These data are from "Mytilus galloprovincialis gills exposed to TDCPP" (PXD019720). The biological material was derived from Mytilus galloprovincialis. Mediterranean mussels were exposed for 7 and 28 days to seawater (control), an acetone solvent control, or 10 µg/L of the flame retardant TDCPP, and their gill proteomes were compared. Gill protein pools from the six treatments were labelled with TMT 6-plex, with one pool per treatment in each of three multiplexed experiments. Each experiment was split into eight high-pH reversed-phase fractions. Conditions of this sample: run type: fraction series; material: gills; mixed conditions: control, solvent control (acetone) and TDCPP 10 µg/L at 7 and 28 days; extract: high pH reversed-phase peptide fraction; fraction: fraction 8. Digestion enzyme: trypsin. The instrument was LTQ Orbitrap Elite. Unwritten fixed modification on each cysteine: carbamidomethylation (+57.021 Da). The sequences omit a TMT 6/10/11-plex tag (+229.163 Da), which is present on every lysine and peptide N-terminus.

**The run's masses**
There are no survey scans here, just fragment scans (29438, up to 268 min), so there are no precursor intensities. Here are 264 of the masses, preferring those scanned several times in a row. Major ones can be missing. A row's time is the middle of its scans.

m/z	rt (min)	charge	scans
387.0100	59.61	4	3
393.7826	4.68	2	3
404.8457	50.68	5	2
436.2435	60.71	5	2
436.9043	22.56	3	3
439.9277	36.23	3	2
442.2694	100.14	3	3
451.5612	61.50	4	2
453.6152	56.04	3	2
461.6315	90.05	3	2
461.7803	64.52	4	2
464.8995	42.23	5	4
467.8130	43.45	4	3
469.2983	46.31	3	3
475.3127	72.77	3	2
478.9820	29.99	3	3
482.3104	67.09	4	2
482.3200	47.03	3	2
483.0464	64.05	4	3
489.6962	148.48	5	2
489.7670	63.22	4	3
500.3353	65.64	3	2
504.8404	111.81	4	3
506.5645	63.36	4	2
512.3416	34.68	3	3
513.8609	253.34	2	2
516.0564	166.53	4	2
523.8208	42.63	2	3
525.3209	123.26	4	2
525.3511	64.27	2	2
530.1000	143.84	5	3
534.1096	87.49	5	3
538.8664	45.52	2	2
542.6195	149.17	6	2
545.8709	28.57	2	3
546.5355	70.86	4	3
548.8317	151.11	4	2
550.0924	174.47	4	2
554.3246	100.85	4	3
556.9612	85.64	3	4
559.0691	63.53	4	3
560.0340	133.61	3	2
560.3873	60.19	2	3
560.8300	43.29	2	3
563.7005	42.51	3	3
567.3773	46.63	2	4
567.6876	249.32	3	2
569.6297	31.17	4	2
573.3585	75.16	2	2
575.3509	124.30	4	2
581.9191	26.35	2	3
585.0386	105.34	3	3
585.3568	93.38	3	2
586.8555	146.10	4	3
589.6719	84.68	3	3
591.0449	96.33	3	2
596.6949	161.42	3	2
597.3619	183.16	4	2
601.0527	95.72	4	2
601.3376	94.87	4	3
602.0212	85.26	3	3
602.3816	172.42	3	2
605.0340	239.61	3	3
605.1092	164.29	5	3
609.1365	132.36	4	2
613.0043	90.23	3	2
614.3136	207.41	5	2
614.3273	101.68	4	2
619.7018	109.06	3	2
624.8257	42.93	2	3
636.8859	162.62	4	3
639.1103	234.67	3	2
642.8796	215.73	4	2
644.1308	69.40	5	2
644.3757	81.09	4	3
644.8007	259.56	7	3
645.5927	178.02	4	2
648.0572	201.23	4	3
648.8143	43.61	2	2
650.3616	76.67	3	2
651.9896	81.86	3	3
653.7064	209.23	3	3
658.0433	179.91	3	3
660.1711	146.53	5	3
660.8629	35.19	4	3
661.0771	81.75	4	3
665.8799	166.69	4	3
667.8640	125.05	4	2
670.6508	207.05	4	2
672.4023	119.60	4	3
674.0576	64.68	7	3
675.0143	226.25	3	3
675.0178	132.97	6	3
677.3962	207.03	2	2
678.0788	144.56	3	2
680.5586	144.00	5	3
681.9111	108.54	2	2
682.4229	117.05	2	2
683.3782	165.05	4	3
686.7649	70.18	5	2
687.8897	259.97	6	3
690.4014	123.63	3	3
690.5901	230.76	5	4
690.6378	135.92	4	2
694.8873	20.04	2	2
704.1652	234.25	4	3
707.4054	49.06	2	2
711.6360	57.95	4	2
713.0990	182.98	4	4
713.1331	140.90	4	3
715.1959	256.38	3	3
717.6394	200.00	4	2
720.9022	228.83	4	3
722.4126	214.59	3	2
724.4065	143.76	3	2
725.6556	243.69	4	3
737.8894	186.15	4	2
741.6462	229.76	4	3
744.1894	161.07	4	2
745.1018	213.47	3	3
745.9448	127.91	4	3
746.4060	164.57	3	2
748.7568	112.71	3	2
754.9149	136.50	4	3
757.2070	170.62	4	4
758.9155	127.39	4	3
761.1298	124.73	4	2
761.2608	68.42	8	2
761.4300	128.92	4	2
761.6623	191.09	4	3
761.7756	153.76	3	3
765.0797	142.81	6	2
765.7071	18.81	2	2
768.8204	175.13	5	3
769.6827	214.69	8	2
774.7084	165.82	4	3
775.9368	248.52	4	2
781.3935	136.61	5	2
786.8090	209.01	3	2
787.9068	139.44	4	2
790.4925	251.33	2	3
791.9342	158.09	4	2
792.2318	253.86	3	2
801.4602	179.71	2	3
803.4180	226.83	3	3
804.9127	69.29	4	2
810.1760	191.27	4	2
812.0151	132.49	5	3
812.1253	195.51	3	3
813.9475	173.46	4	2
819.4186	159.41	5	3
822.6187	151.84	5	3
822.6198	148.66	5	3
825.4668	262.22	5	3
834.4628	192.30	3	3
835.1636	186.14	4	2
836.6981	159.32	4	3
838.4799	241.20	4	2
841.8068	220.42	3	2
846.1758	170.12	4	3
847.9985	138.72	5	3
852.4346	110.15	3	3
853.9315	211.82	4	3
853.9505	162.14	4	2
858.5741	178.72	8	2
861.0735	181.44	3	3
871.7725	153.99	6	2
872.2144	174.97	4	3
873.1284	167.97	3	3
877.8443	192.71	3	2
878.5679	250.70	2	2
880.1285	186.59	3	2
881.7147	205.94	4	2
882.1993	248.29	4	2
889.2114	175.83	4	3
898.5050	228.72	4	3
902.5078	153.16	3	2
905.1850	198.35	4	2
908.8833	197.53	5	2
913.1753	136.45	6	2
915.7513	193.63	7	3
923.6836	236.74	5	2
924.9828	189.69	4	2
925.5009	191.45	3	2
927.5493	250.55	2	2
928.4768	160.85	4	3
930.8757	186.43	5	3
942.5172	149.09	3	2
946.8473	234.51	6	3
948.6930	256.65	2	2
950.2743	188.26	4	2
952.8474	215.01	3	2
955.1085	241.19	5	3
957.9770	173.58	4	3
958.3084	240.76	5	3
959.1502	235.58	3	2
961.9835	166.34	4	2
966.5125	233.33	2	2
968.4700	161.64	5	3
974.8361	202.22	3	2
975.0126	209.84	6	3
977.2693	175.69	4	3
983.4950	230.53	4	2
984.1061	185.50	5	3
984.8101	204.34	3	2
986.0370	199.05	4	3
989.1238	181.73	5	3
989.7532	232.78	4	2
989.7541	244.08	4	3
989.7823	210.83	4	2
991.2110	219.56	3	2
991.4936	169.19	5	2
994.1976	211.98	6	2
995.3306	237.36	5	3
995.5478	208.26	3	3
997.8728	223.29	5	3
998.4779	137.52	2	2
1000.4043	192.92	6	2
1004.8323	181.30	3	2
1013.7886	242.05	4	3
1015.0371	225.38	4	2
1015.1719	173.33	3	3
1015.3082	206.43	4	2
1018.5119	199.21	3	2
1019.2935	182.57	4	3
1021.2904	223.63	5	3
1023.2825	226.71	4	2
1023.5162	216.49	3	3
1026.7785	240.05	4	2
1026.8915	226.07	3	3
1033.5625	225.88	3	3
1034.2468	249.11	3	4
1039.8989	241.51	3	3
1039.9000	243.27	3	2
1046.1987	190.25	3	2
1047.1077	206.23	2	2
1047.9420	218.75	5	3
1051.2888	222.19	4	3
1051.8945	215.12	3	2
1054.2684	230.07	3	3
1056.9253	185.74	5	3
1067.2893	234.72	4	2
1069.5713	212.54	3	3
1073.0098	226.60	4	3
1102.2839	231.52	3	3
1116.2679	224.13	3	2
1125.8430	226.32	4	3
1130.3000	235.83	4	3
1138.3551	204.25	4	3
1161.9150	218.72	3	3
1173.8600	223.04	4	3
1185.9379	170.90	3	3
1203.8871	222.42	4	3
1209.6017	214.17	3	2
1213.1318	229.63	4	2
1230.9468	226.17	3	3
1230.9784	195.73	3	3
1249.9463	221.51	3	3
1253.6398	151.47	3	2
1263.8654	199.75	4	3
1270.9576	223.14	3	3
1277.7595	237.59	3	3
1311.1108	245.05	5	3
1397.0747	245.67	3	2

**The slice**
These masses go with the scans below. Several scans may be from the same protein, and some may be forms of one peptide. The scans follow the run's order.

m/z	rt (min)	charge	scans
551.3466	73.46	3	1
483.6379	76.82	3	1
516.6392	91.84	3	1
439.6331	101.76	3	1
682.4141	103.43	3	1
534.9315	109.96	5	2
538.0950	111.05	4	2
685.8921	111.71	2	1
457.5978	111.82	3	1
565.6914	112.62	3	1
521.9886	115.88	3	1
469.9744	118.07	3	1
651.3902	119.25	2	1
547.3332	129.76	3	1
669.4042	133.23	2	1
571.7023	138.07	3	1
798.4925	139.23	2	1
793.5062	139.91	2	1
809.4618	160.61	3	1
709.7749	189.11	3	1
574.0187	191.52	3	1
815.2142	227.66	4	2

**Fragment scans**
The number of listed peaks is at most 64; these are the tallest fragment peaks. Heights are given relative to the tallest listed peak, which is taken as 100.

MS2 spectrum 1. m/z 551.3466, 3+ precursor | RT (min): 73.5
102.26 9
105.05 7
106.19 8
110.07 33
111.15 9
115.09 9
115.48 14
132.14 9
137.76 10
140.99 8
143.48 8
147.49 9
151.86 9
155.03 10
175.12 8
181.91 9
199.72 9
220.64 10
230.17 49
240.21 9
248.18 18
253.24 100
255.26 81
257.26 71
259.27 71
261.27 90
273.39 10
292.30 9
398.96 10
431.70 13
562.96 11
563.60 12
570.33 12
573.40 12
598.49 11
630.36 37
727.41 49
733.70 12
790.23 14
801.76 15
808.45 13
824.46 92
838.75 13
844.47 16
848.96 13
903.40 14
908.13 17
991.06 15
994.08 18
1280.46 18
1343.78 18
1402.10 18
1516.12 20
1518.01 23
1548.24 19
Top hit: LKQPPPSTGLR (prob. 75%)
Protein: Sperm-associated antigen 17 (MGAL_10B059837, A0A8B6EU46), if the peptide is right
Fragment matches: y1 at 175.12; whole tag at 230.17; y6 at 630.36; y7 at 727.41; y8 at 824.46

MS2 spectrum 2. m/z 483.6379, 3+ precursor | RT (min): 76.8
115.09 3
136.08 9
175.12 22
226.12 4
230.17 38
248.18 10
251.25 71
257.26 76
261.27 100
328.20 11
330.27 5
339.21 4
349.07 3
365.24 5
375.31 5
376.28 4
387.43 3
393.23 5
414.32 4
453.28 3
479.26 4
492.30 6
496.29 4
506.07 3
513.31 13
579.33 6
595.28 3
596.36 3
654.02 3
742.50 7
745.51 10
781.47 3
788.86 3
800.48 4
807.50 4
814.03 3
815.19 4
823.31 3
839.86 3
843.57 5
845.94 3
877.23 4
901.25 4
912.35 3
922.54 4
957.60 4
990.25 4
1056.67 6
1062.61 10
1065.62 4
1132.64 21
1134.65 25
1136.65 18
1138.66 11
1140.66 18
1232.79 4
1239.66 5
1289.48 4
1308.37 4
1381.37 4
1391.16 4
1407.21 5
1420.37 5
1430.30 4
Top hit: YVSKPQLR (prob. 90%)
Protein: Collagen, type VI, alpha (MGAL_10B022863, A0A8B6H779)
Fragment matches: immonium Y at 136.08; y1 at 175.12; whole tag at 230.17; a1 at 365.24; b1 at 393.23; b2 at 492.30; y4-NH3 at 496.29; y4 at 513.31; b3 at 579.33; y6 at 957.60; y7 at 1056.67

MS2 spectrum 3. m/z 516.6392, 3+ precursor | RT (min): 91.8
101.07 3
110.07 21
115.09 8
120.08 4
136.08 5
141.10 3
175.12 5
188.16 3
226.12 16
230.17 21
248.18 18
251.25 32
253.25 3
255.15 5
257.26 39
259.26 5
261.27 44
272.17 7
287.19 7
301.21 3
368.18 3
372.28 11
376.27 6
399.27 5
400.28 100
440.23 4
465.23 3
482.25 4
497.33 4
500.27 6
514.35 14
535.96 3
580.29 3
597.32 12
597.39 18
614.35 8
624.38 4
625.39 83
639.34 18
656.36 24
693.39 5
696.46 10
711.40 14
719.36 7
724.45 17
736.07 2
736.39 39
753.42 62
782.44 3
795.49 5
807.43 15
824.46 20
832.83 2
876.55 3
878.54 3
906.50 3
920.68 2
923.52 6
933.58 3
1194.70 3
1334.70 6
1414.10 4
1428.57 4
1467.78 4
Top hit: GLPQVAPPMRPR (prob. 99%)
Protein: Collagen, type VI, alpha (MGAL_10B022863, A0A8B6H779)
Fragment matches: immonium Q at 101.07; y1 at 175.12; int. PQ at 226.12; whole tag at 230.17; y2-NH3 at 255.15; y2 at 272.17; b1 at 287.19; a2 at 372.28; b2 at 400.28; int. PPMR at 482.25; b3 at 497.33; a4 at 597.39; b4 at 625.39; y5-NH3 at 639.34; y5 at 656.36; a5 at 696.46; b5 at 724.45; y6-NH3 at 736.39; y6 at 753.42; b6 at 795.49; y7-NH3 at 807.43; y7 at 824.46; y8-NH3 at 906.50; y8 at 923.52

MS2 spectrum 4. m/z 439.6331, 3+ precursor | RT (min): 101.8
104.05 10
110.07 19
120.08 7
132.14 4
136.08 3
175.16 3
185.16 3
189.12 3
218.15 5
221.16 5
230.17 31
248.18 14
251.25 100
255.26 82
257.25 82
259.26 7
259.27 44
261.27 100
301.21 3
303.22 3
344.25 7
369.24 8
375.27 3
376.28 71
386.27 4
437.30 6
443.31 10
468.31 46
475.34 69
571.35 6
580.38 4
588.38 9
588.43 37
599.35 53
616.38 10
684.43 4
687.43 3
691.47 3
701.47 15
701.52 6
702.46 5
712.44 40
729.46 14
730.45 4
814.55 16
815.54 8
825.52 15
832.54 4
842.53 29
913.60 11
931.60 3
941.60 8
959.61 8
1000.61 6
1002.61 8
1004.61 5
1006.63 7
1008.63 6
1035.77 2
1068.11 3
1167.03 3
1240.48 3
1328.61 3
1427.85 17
Top hit: RVMLLVK (prob. 99%)
Protein: 6-phosphogluconate dehydrogenase, decarboxylating (MGAL_10B021916, A0A8B6H4C2)
Fragment matches: immonium M at 104.05; whole tag at 230.17; y1 at 376.28; b1 at 386.27; b2-NH3 at 468.31; y2 at 475.34; a3 at 588.38; y3 at 588.43; b3-NH3 at 599.35; b3 at 616.38; a4 at 701.47; y4 at 701.52; b4-NH3 at 712.44; b4 at 729.46; a5 at 814.55; y5-NH3 at 815.54; b5-NH3 at 825.52; y5 at 832.54; b5 at 842.53; b6 at 941.60

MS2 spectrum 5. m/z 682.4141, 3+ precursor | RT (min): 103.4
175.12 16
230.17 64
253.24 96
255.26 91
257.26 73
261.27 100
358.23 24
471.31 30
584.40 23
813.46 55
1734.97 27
Top hit: QIIQYKPVSNQLR (prob. 90%)
Protein: Sperm-associated antigen 17 (MGAL_10B059837, A0A8B6EU46)
Fragment matches: y1 at 175.12; whole tag at 230.17; b1 at 358.23; b2 at 471.31; b3 at 584.40; y7 at 813.46

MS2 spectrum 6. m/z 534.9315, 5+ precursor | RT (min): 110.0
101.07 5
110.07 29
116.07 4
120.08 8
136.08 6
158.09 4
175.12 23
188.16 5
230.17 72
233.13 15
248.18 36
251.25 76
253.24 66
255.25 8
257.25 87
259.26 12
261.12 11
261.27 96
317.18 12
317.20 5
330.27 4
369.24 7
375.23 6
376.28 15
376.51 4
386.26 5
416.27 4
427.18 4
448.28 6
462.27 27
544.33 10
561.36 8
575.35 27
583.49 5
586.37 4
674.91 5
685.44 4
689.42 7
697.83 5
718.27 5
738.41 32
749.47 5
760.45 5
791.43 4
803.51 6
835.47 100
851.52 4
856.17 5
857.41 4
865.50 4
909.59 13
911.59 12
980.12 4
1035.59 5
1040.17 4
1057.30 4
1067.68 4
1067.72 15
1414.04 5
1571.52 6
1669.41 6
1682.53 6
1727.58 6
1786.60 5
Top hit: RPVKPDVDIKPYISTVR (prob. 90%)
Protein: Collagen, type VI, alpha (MGAL_10B022863, A0A8B6H779)
Fragment matches: immonium Y at 136.08; y1-NH3 at 158.09; y1 at 175.12; whole tag at 230.17; y3 at 375.23; int. PDVD at 427.18; y4 at 462.27; y5 at 575.35; int. DIK at 586.37; b8-NH3(2+) at 674.91; int. VDIK at 685.44; y6 at 738.41; y11(2+) at 760.45; y7 at 835.47

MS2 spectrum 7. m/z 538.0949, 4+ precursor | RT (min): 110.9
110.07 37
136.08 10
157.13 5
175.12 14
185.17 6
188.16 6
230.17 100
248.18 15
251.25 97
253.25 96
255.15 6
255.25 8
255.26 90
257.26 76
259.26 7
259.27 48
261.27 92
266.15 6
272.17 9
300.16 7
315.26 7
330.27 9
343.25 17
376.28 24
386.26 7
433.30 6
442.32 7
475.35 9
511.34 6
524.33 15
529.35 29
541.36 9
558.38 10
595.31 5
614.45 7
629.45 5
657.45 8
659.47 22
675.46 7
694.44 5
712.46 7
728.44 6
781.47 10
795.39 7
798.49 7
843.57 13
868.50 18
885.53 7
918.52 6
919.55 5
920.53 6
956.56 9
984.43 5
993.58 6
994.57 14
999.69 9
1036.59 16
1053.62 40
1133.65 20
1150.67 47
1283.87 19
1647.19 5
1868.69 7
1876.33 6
Top hit: LVSLKPPASSGIIRPR (prob. 99%)
Protein: Sperm-associated antigen 17 (MGAL_10B059837, A0A8B6EU46)
Fragment matches: y1 at 175.12; whole tag at 230.17; y2-NH3 at 255.15; int. PPA at 266.15; y2 at 272.17; a1 at 315.26; b1 at 343.25; b2 at 442.32; b3-H2O at 511.34; y4-NH3 at 524.33; b3 at 529.35; y4 at 541.36; int. SLK at 558.38; int. VSLK at 657.45; y6-NH3 at 694.44; y7-NH3 at 781.47; y7 at 798.49; y8-NH3 at 868.50; y8 at 885.53; y9 at 956.56; b5 at 999.69; y10-NH3 at 1036.59; y10 at 1053.62; y11-NH3 at 1133.65; y11 at 1150.67

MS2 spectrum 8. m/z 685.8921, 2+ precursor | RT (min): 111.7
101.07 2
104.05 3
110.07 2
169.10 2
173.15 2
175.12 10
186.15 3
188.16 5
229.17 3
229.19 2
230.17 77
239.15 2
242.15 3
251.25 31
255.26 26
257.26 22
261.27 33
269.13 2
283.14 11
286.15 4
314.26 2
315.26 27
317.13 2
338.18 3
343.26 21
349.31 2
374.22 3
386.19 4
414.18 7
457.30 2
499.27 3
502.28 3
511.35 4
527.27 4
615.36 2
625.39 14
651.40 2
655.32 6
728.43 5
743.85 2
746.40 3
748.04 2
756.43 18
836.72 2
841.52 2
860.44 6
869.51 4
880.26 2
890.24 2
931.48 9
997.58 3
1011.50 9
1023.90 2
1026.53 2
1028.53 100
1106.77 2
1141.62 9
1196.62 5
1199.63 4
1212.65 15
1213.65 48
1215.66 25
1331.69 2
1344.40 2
Top hit: LPANMLQAQR (prob. 99%)
Protein: 6-phosphogluconate dehydrogenase, decarboxylating (MGAL_10B021916, A0A8B6H4C2)
Fragment matches: immonium Q at 101.07; immonium M at 104.05; y1 at 175.12; whole tag at 230.17; int. PAN at 283.14; y2-NH3 at 286.15; a1 at 315.26; int. ANM at 317.13; b1 at 343.26; y3 at 374.22; int. PANM at 414.18; y4 at 502.28; b3 at 511.35; int. PANML at 527.27; y5 at 615.36; b4 at 625.39; int. PANMLQ at 655.32; a5 at 728.43; y6 at 746.40; b5 at 756.43; a6 at 841.52; y7 at 860.44; b6 at 869.51; y8 at 931.48; b7 at 997.58; y9-NH3 at 1011.50; y9 at 1028.53

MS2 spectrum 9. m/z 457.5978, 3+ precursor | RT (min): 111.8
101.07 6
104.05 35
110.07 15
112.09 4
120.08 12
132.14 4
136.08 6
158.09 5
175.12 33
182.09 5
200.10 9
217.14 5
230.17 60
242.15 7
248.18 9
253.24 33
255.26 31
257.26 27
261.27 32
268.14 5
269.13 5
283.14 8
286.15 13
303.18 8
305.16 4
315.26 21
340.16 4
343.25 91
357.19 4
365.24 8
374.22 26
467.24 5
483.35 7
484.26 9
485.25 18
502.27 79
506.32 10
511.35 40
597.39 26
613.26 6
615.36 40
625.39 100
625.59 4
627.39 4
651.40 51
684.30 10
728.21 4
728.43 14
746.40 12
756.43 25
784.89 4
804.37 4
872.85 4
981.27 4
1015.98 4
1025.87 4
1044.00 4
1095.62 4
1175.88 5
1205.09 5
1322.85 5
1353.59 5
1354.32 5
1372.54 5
The same neutral mass as scan 8, in a different charge state and at about the same time. Shared peaks include scan 8's b3, b4, b5, y1, y3, y4, y5 and y6.
Top hit: LPANMLQAQR (prob. 99%)
Protein: 6-phosphogluconate dehydrogenase, decarboxylating (MGAL_10B021916, A0A8B6H4C2)
Fragment matches: immonium Q at 101.07; immonium M at 104.05; immonium R-NH3 at 112.09; y1-NH3 at 158.09; y1 at 175.12; int. QA at 200.10; whole tag at 230.17; int. LQ at 242.15; int. PAN at 283.14; y2-NH3 at 286.15; y2 at 303.18; a1 at 315.26; b1 at 343.25; y3-NH3 at 357.19; y3 at 374.22; a3 at 483.35; y4-H2O at 484.26; y4-NH3 at 485.25; y4 at 502.27; b3 at 511.35; a4 at 597.39; y5 at 615.36; b4 at 625.39; a5 at 728.43; y6 at 746.40; b5 at 756.43

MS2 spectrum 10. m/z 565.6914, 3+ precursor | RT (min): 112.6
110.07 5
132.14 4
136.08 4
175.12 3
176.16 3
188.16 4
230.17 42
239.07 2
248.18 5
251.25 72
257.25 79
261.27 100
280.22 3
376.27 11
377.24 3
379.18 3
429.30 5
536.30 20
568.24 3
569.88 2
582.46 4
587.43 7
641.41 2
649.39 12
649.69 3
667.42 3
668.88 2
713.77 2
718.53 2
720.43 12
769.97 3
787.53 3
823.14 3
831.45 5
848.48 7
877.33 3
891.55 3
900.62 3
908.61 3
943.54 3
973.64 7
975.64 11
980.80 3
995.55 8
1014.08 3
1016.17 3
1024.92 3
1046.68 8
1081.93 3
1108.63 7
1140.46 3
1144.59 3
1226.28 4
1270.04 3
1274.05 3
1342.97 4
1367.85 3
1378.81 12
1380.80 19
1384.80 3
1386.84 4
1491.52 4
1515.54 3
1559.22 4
Top hit: KIFQAICK (prob. 99%)
Protein: Collagen, type VI, alpha (MGAL_10B022863, A0A8B6H779)
Fragment matches: whole tag at 230.17; y1 at 376.27; y2 at 536.30; b1 at 587.43; y3 at 649.39; y4 at 720.43; y5-NH3 at 831.45; y5 at 848.48; b4 at 975.64; y6 at 995.55; b5 at 1046.68; y7 at 1108.63

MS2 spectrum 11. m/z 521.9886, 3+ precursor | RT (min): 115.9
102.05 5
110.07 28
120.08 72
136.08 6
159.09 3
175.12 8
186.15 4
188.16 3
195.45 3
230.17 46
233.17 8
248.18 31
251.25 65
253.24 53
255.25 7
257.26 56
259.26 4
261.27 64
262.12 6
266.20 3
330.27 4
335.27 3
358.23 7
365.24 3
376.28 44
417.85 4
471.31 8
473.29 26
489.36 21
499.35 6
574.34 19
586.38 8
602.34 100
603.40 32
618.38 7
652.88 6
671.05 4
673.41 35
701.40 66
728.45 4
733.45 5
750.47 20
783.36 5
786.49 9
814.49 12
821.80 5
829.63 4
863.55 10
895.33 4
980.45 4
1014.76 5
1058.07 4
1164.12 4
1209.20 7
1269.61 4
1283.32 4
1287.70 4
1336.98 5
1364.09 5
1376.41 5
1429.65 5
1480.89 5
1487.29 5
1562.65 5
Top hit: ESGVVIFNLK (prob. 99%)
Protein: Collagen, type VI, alpha (MGAL_10B022863, A0A8B6H779)
Fragment matches: immonium E at 102.05; immonium F at 120.08; whole tag at 230.17; y1 at 376.28; y2 at 489.36; a4 at 574.34; y3-NH3 at 586.38; b4 at 602.34; y3 at 603.40; a5 at 673.41; b5 at 701.40; y4-NH3 at 733.45; y4 at 750.47; a6 at 786.49; b6 at 814.49; y5 at 863.55

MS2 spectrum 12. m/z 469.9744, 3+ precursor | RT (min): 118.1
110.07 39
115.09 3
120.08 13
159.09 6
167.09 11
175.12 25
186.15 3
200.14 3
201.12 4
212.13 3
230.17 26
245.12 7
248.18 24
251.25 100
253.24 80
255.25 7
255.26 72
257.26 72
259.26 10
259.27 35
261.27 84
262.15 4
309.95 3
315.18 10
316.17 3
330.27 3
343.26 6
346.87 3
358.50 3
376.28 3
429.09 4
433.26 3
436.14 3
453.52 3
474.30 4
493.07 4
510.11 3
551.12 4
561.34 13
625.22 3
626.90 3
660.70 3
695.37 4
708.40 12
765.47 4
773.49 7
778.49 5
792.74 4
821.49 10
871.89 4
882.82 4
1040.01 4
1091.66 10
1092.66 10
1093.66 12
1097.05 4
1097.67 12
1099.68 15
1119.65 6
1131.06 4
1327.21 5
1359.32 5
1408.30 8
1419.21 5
Top hit: KLFSVLSR (prob. 90%)
Protein: Sperm-associated antigen 17 (MGAL_10B059837, A0A8B6EU46)
Fragment matches: immonium F at 120.08; y1 at 175.12; whole tag at 230.17; y2-NH3 at 245.12; y2 at 262.15; y4 at 474.30; y5 at 561.34; y6 at 708.40; y7 at 821.49

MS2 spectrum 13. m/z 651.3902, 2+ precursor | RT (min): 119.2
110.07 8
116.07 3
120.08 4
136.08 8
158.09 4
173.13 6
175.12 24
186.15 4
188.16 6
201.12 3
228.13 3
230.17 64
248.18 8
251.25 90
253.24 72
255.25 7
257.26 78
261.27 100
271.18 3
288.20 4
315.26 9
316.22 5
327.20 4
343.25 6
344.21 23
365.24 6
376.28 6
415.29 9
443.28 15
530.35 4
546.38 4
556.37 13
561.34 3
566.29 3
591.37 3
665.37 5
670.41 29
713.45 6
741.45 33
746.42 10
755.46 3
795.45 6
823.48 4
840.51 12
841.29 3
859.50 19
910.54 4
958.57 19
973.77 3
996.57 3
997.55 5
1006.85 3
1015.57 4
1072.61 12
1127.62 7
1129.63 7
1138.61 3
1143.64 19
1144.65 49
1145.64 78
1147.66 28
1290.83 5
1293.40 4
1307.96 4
Top hit: NVLNAVSSIR (prob. 99%)
Protein: Collagen, type VI, alpha (MGAL_10B022863, A0A8B6H779)
Fragment matches: y1-NH3 at 158.09; y1 at 175.12; whole tag at 230.17; y2-NH3 at 271.18; y2 at 288.20; a1 at 316.22; int. VLN at 327.20; b1 at 344.21; a2 at 415.29; b2 at 443.28; b3 at 556.37; y5 at 561.34; b4 at 670.41; a5 at 713.45; b5 at 741.45; y7 at 746.42; b6-NH3 at 823.48; b6 at 840.51; y8 at 859.50; y9 at 958.57; b8-H2O at 996.57; b8-NH3 at 997.55

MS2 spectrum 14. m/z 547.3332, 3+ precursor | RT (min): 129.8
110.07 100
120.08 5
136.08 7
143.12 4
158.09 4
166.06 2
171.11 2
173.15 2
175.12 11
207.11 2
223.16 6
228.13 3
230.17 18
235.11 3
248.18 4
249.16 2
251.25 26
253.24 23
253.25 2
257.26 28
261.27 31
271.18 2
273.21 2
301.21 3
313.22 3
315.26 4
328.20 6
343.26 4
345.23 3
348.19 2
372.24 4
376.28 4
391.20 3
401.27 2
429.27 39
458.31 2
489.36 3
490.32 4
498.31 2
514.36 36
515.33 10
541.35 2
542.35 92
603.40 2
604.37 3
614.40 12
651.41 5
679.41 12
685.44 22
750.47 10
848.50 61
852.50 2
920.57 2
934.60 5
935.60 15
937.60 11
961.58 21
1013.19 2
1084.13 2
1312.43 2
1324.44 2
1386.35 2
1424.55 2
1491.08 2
Top hit: AAGIHIYAVGIGLR (prob. 99%)
Protein: Collagen, type VI, alpha (MGAL_10B022863, A0A8B6H779)
Fragment matches: immonium H at 110.07; immonium Y at 136.08; int. GI-CO at 143.12; y1-NH3 at 158.09; int. GI at 171.11; y1 at 175.12; int. YA-CO at 207.11; int. AVG at 228.13; whole tag at 230.17; int. YA at 235.11; y2-NH3 at 271.18; a1 at 273.21; b1 at 301.21; y3-NH3 at 328.20; y3 at 345.23; int. IYA at 348.19; b2 at 372.24; int. YAVG at 391.20; a3 at 401.27; b3 at 429.27; y4 at 458.31; y5-NH3 at 498.31; a4 at 514.36; y5 at 515.33; b4 at 542.35; y6 at 614.40; a5 at 651.41; b5 at 679.41; y7 at 685.44; y8 at 848.50; y9 at 961.58

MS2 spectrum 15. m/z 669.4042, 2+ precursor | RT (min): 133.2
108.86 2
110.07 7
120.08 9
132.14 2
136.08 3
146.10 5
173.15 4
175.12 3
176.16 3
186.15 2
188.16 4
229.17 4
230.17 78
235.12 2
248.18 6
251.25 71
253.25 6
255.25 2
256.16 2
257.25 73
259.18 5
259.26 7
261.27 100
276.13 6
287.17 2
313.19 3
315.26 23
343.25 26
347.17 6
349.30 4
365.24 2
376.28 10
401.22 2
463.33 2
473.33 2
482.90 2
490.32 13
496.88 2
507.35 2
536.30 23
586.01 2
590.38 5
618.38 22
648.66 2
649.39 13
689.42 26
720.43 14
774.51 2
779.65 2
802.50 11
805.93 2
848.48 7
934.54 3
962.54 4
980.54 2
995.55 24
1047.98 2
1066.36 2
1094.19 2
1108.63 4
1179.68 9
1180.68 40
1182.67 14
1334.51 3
Relative to scan 10, the neutral mass is about 357.26 Da lighter. The peaks in common include that scan's y1, y2, y3, y4, y5 and y6. Shifted by that mass: that scan's b4 to 618.38 (b3 here), b5 to 689.42 (b4 here).
Top hit: IFQAICK (prob. 99%)
Protein: Collagen, type VI, alpha (MGAL_10B022863, A0A8B6H779)
Fragment matches: immonium F at 120.08; whole tag at 230.17; int. QAI at 313.19; a1 at 315.26; b1 at 343.25; int. FQA at 347.17; y1 at 376.28; b2 at 490.32; y2 at 536.30; a3 at 590.38; b3 at 618.38; y3 at 649.39; b4 at 689.42; y4 at 720.43; a5 at 774.51; b5 at 802.50; y5 at 848.48; a6 at 934.54; b6 at 962.54; y6 at 995.55

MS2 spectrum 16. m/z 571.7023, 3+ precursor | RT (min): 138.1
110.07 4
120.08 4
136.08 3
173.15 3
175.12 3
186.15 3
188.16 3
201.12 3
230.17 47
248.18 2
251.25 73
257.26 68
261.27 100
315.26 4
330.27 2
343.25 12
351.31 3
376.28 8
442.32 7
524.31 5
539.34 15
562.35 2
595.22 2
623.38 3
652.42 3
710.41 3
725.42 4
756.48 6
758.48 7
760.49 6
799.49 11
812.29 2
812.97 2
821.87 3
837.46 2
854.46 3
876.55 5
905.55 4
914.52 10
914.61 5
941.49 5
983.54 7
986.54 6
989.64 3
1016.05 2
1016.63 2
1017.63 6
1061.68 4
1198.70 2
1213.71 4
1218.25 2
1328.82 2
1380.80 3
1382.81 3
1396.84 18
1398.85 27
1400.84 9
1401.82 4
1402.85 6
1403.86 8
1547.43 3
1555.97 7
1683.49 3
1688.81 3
Top hit: LVKDFIYK (prob. 90%)
Protein: Collagen, type VI, alpha (MGAL_10B022863, A0A8B6H779)
Fragment matches: immonium F at 120.08; immonium Y at 136.08; whole tag at 230.17; a1 at 315.26; b1 at 343.25; y1 at 376.28; b2 at 442.32; y2 at 539.34; y3 at 652.42; y4 at 799.49; y5 at 914.52; b4 at 914.61; b5 at 1061.68

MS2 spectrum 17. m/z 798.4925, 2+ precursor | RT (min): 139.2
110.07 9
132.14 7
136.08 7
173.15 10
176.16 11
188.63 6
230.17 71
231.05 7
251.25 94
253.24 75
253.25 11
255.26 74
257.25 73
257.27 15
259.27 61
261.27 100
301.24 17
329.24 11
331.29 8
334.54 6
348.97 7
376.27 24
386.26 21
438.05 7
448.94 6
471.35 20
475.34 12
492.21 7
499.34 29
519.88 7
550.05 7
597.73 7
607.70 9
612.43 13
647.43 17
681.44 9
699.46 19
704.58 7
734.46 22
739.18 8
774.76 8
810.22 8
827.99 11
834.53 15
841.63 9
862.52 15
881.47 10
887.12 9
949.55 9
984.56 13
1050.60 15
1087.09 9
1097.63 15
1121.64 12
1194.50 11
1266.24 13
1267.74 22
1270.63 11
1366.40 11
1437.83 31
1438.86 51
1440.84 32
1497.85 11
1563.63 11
Top hit: VGILSYSTAVK (prob. 99%)
Protein: Collagen, type VI, alpha (MGAL_10B022863, A0A8B6H779)
Fragment matches: immonium Y at 136.08; whole tag at 230.17; a1 at 301.24; b1 at 329.24; y1 at 376.27; b2 at 386.26; a3 at 471.35; y2 at 475.34; b3 at 499.34; b4 at 612.43; y4 at 647.43; b5-H2O at 681.44; b5 at 699.46; y5 at 734.46; a6 at 834.53; b6 at 862.52; b7 at 949.55; y7 at 984.56; b8 at 1050.60; y8 at 1097.63; b9 at 1121.64; y10 at 1267.74

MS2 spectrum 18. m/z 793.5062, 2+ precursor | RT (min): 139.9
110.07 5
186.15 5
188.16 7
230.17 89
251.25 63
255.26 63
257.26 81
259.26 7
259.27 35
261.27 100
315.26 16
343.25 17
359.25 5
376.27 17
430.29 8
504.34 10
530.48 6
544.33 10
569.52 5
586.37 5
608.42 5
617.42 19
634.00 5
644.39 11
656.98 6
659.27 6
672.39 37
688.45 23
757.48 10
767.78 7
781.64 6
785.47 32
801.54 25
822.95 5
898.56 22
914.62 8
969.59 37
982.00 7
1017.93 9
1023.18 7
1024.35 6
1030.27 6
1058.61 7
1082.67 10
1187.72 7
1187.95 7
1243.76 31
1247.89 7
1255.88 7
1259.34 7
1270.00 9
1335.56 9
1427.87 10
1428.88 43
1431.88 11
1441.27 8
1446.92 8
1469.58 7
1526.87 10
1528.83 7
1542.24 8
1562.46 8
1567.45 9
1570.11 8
Top hit: ISNQILALQK (prob. 99%)
Protein: Collagen, type VI, alpha (MGAL_10B022863, A0A8B6H779)
Fragment matches: whole tag at 230.17; a1 at 315.26; b1 at 343.25; y1-NH3 at 359.25; y1 at 376.27; b2 at 430.29; y2 at 504.34; b3 at 544.33; y3 at 617.42; a4 at 644.39; b4 at 672.39; y4 at 688.45; a5 at 757.48; b5 at 785.47; y5 at 801.54; b6 at 898.56; y6 at 914.62; b7 at 969.59; b8 at 1082.67; y9 at 1243.76

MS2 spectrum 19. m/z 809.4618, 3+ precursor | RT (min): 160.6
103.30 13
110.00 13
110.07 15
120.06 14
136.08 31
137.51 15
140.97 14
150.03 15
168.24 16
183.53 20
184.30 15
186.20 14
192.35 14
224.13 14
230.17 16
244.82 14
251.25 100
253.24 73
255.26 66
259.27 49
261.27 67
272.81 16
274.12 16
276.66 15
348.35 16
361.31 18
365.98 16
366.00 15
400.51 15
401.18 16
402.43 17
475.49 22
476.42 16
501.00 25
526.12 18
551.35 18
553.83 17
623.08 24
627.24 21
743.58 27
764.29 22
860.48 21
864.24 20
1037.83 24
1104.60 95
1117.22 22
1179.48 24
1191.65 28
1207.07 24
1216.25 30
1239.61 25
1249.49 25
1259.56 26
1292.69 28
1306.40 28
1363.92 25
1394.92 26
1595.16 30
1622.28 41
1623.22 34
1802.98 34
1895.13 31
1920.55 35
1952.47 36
Top hit: KSSPLYTSPFVSDLASLR (prob. 60%)
Protein: Uncharacterized protein (MGAL_10B043929, A0A8B6GYH4), if the peptide is right
Fragment matches: immonium Y at 136.08; whole tag at 230.17; y8 at 860.48; y10 at 1104.60; y11 at 1191.65; y12 at 1292.69

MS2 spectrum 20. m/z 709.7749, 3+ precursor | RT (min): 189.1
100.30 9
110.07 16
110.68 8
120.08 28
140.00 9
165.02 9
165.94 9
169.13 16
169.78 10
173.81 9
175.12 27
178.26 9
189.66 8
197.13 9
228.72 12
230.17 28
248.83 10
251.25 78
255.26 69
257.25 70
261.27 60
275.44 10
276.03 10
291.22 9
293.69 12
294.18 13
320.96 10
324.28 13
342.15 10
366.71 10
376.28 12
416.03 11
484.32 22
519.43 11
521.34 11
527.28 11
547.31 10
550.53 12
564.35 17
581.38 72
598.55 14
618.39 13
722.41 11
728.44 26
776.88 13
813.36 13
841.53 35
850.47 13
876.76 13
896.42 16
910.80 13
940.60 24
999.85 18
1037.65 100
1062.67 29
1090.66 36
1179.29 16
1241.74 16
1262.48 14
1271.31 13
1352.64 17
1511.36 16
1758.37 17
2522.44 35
Top hit: DKLAGFPVLFPPVIR (prob. 99%)
Protein: Glutathione S-transferase (MGAL_10B047883, A0A8B6CJJ3)
Fragment matches: immonium F at 120.08; y1 at 175.12; whole tag at 230.17; int. PPV at 294.18; y4 at 484.32; y5-NH3 at 564.35; y5 at 581.38; y6 at 728.44; y7 at 841.53; y8 at 940.60; y9 at 1037.65; a6 at 1062.67; b6 at 1090.66; y11 at 1241.74

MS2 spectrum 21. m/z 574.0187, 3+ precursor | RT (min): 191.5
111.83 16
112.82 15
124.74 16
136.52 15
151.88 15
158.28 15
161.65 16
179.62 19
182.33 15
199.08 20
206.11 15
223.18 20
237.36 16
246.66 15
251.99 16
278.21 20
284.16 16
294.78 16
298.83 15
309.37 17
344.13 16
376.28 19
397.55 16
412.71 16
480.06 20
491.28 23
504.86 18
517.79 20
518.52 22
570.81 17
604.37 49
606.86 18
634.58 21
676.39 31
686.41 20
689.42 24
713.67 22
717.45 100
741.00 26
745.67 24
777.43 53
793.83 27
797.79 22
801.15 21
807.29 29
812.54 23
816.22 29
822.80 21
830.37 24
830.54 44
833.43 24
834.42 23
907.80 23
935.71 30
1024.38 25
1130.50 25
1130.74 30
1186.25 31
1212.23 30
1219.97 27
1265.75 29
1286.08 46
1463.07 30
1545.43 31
Top hit: NFILLITGQDK (prob. 99%)
Protein: Collagen, type VI, alpha (MGAL_10B022863, A0A8B6H779)
Fragment matches: y1 at 376.28; b2 at 491.28; b3 at 604.37; y4 at 676.39; b4 at 717.45; y5 at 777.43; b5 at 830.54

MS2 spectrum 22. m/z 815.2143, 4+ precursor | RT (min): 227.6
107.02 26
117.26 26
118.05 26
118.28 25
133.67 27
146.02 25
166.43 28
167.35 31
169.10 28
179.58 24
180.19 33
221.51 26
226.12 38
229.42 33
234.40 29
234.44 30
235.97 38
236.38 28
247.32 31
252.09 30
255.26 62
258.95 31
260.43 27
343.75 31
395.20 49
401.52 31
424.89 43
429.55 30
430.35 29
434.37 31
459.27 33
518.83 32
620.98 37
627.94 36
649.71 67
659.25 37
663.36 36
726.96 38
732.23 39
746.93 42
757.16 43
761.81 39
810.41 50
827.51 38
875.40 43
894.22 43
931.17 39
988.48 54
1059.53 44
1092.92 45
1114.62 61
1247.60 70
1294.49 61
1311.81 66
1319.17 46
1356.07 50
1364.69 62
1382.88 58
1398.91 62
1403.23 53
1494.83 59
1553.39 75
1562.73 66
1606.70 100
Top hit: KVVATAVTLGVPTPAFSTALAFFDGYR (prob. 90%)
Protein: 6-phosphogluconate dehydrogenase, decarboxylating (MGAL_10B021916, A0A8B6H4C2)
Fragment matches: b2(2+) at 343.75; y3 at 395.20; y7 at 875.40; y8 at 988.48; y9 at 1059.53; y11 at 1247.60; b10 at 1398.91

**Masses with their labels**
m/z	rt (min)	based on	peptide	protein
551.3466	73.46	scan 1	LKQPPPSTGLR (uncertain)	Sperm-associated antigen 17 (A0A8B6EU46), if the peptide is right
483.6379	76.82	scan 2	YVSKPQLR	Collagen, type VI, alpha (A0A8B6H779)
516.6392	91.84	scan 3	GLPQVAPPMRPR	Collagen, type VI, alpha (A0A8B6H779)
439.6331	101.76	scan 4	RVMLLVK	6-phosphogluconate dehydrogenase, decarboxylating (A0A8B6H4C2)
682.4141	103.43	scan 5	QIIQYKPVSNQLR	Sperm-associated antigen 17 (A0A8B6EU46)
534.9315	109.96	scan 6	RPVKPDVDIKPYISTVR	Collagen, type VI, alpha (A0A8B6H779)
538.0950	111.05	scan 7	LVSLKPPASSGIIRPR	Sperm-associated antigen 17 (A0A8B6EU46)
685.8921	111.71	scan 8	LPANMLQAQR	6-phosphogluconate dehydrogenase, decarboxylating (A0A8B6H4C2)
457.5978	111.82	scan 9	LPANMLQAQR	6-phosphogluconate dehydrogenase, decarboxylating (A0A8B6H4C2)
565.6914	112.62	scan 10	KIFQAICK	Collagen, type VI, alpha (A0A8B6H779)
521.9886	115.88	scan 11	ESGVVIFNLK	Collagen, type VI, alpha (A0A8B6H779)
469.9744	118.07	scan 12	KLFSVLSR	Sperm-associated antigen 17 (A0A8B6EU46)
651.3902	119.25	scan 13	NVLNAVSSIR	Collagen, type VI, alpha (A0A8B6H779)
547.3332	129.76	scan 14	AAGIHIYAVGIGLR	Collagen, type VI, alpha (A0A8B6H779)
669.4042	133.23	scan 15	IFQAICK	Collagen, type VI, alpha (A0A8B6H779)
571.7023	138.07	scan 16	LVKDFIYK	Collagen, type VI, alpha (A0A8B6H779)
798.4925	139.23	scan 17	VGILSYSTAVK	Collagen, type VI, alpha (A0A8B6H779)
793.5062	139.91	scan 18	ISNQILALQK	Collagen, type VI, alpha (A0A8B6H779)
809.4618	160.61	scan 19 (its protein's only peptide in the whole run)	KSSPLYTSPFVSDLASLR (uncertain)	Uncharacterized protein (A0A8B6GYH4), if the peptide is right (rests on one peptide)
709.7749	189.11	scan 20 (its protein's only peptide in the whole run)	DKLAGFPVLFPPVIR	Glutathione S-transferase (A0A8B6CJJ3) (rests on one peptide)
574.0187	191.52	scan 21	NFILLITGQDK	Collagen, type VI, alpha (A0A8B6H779)
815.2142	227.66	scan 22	KVVATAVTLGVPTPAFSTALAFFDGYR	6-phosphogluconate dehydrogenase, decarboxylating (A0A8B6H4C2)

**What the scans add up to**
- Scans 2, 3, 6, 10, 11, 13, 14, 15, 16, 17, 18 and 21: 12 peptides of Collagen, type VI, alpha (MGAL_10B022863, A0A8B6H779). These scans cover residues 283-292, 639-648, 2050-2057, 2539-2549, 2795-2805, 3231-3244, 3486-3502, 4177-4188, 5823-5830, 5874-5883 and 6055-6062 of its 6443 residues.
- Scans 4, 8, 9 and 22: 3 peptides of 6-phosphogluconate dehydrogenase, decarboxylating (MGAL_10B021916, A0A8B6H4C2). These scans cover residues 121-127, 454-480 and 484-493 of its 529 residues.
- Scans 5, 7 and 12: 3 peptides of Sperm-associated antigen 17 (MGAL_10B059837, A0A8B6EU46). These scans cover residues 65-72, 1775-1787 and 2286-2301 of its 2310 residues. Scan 1 may belong here too.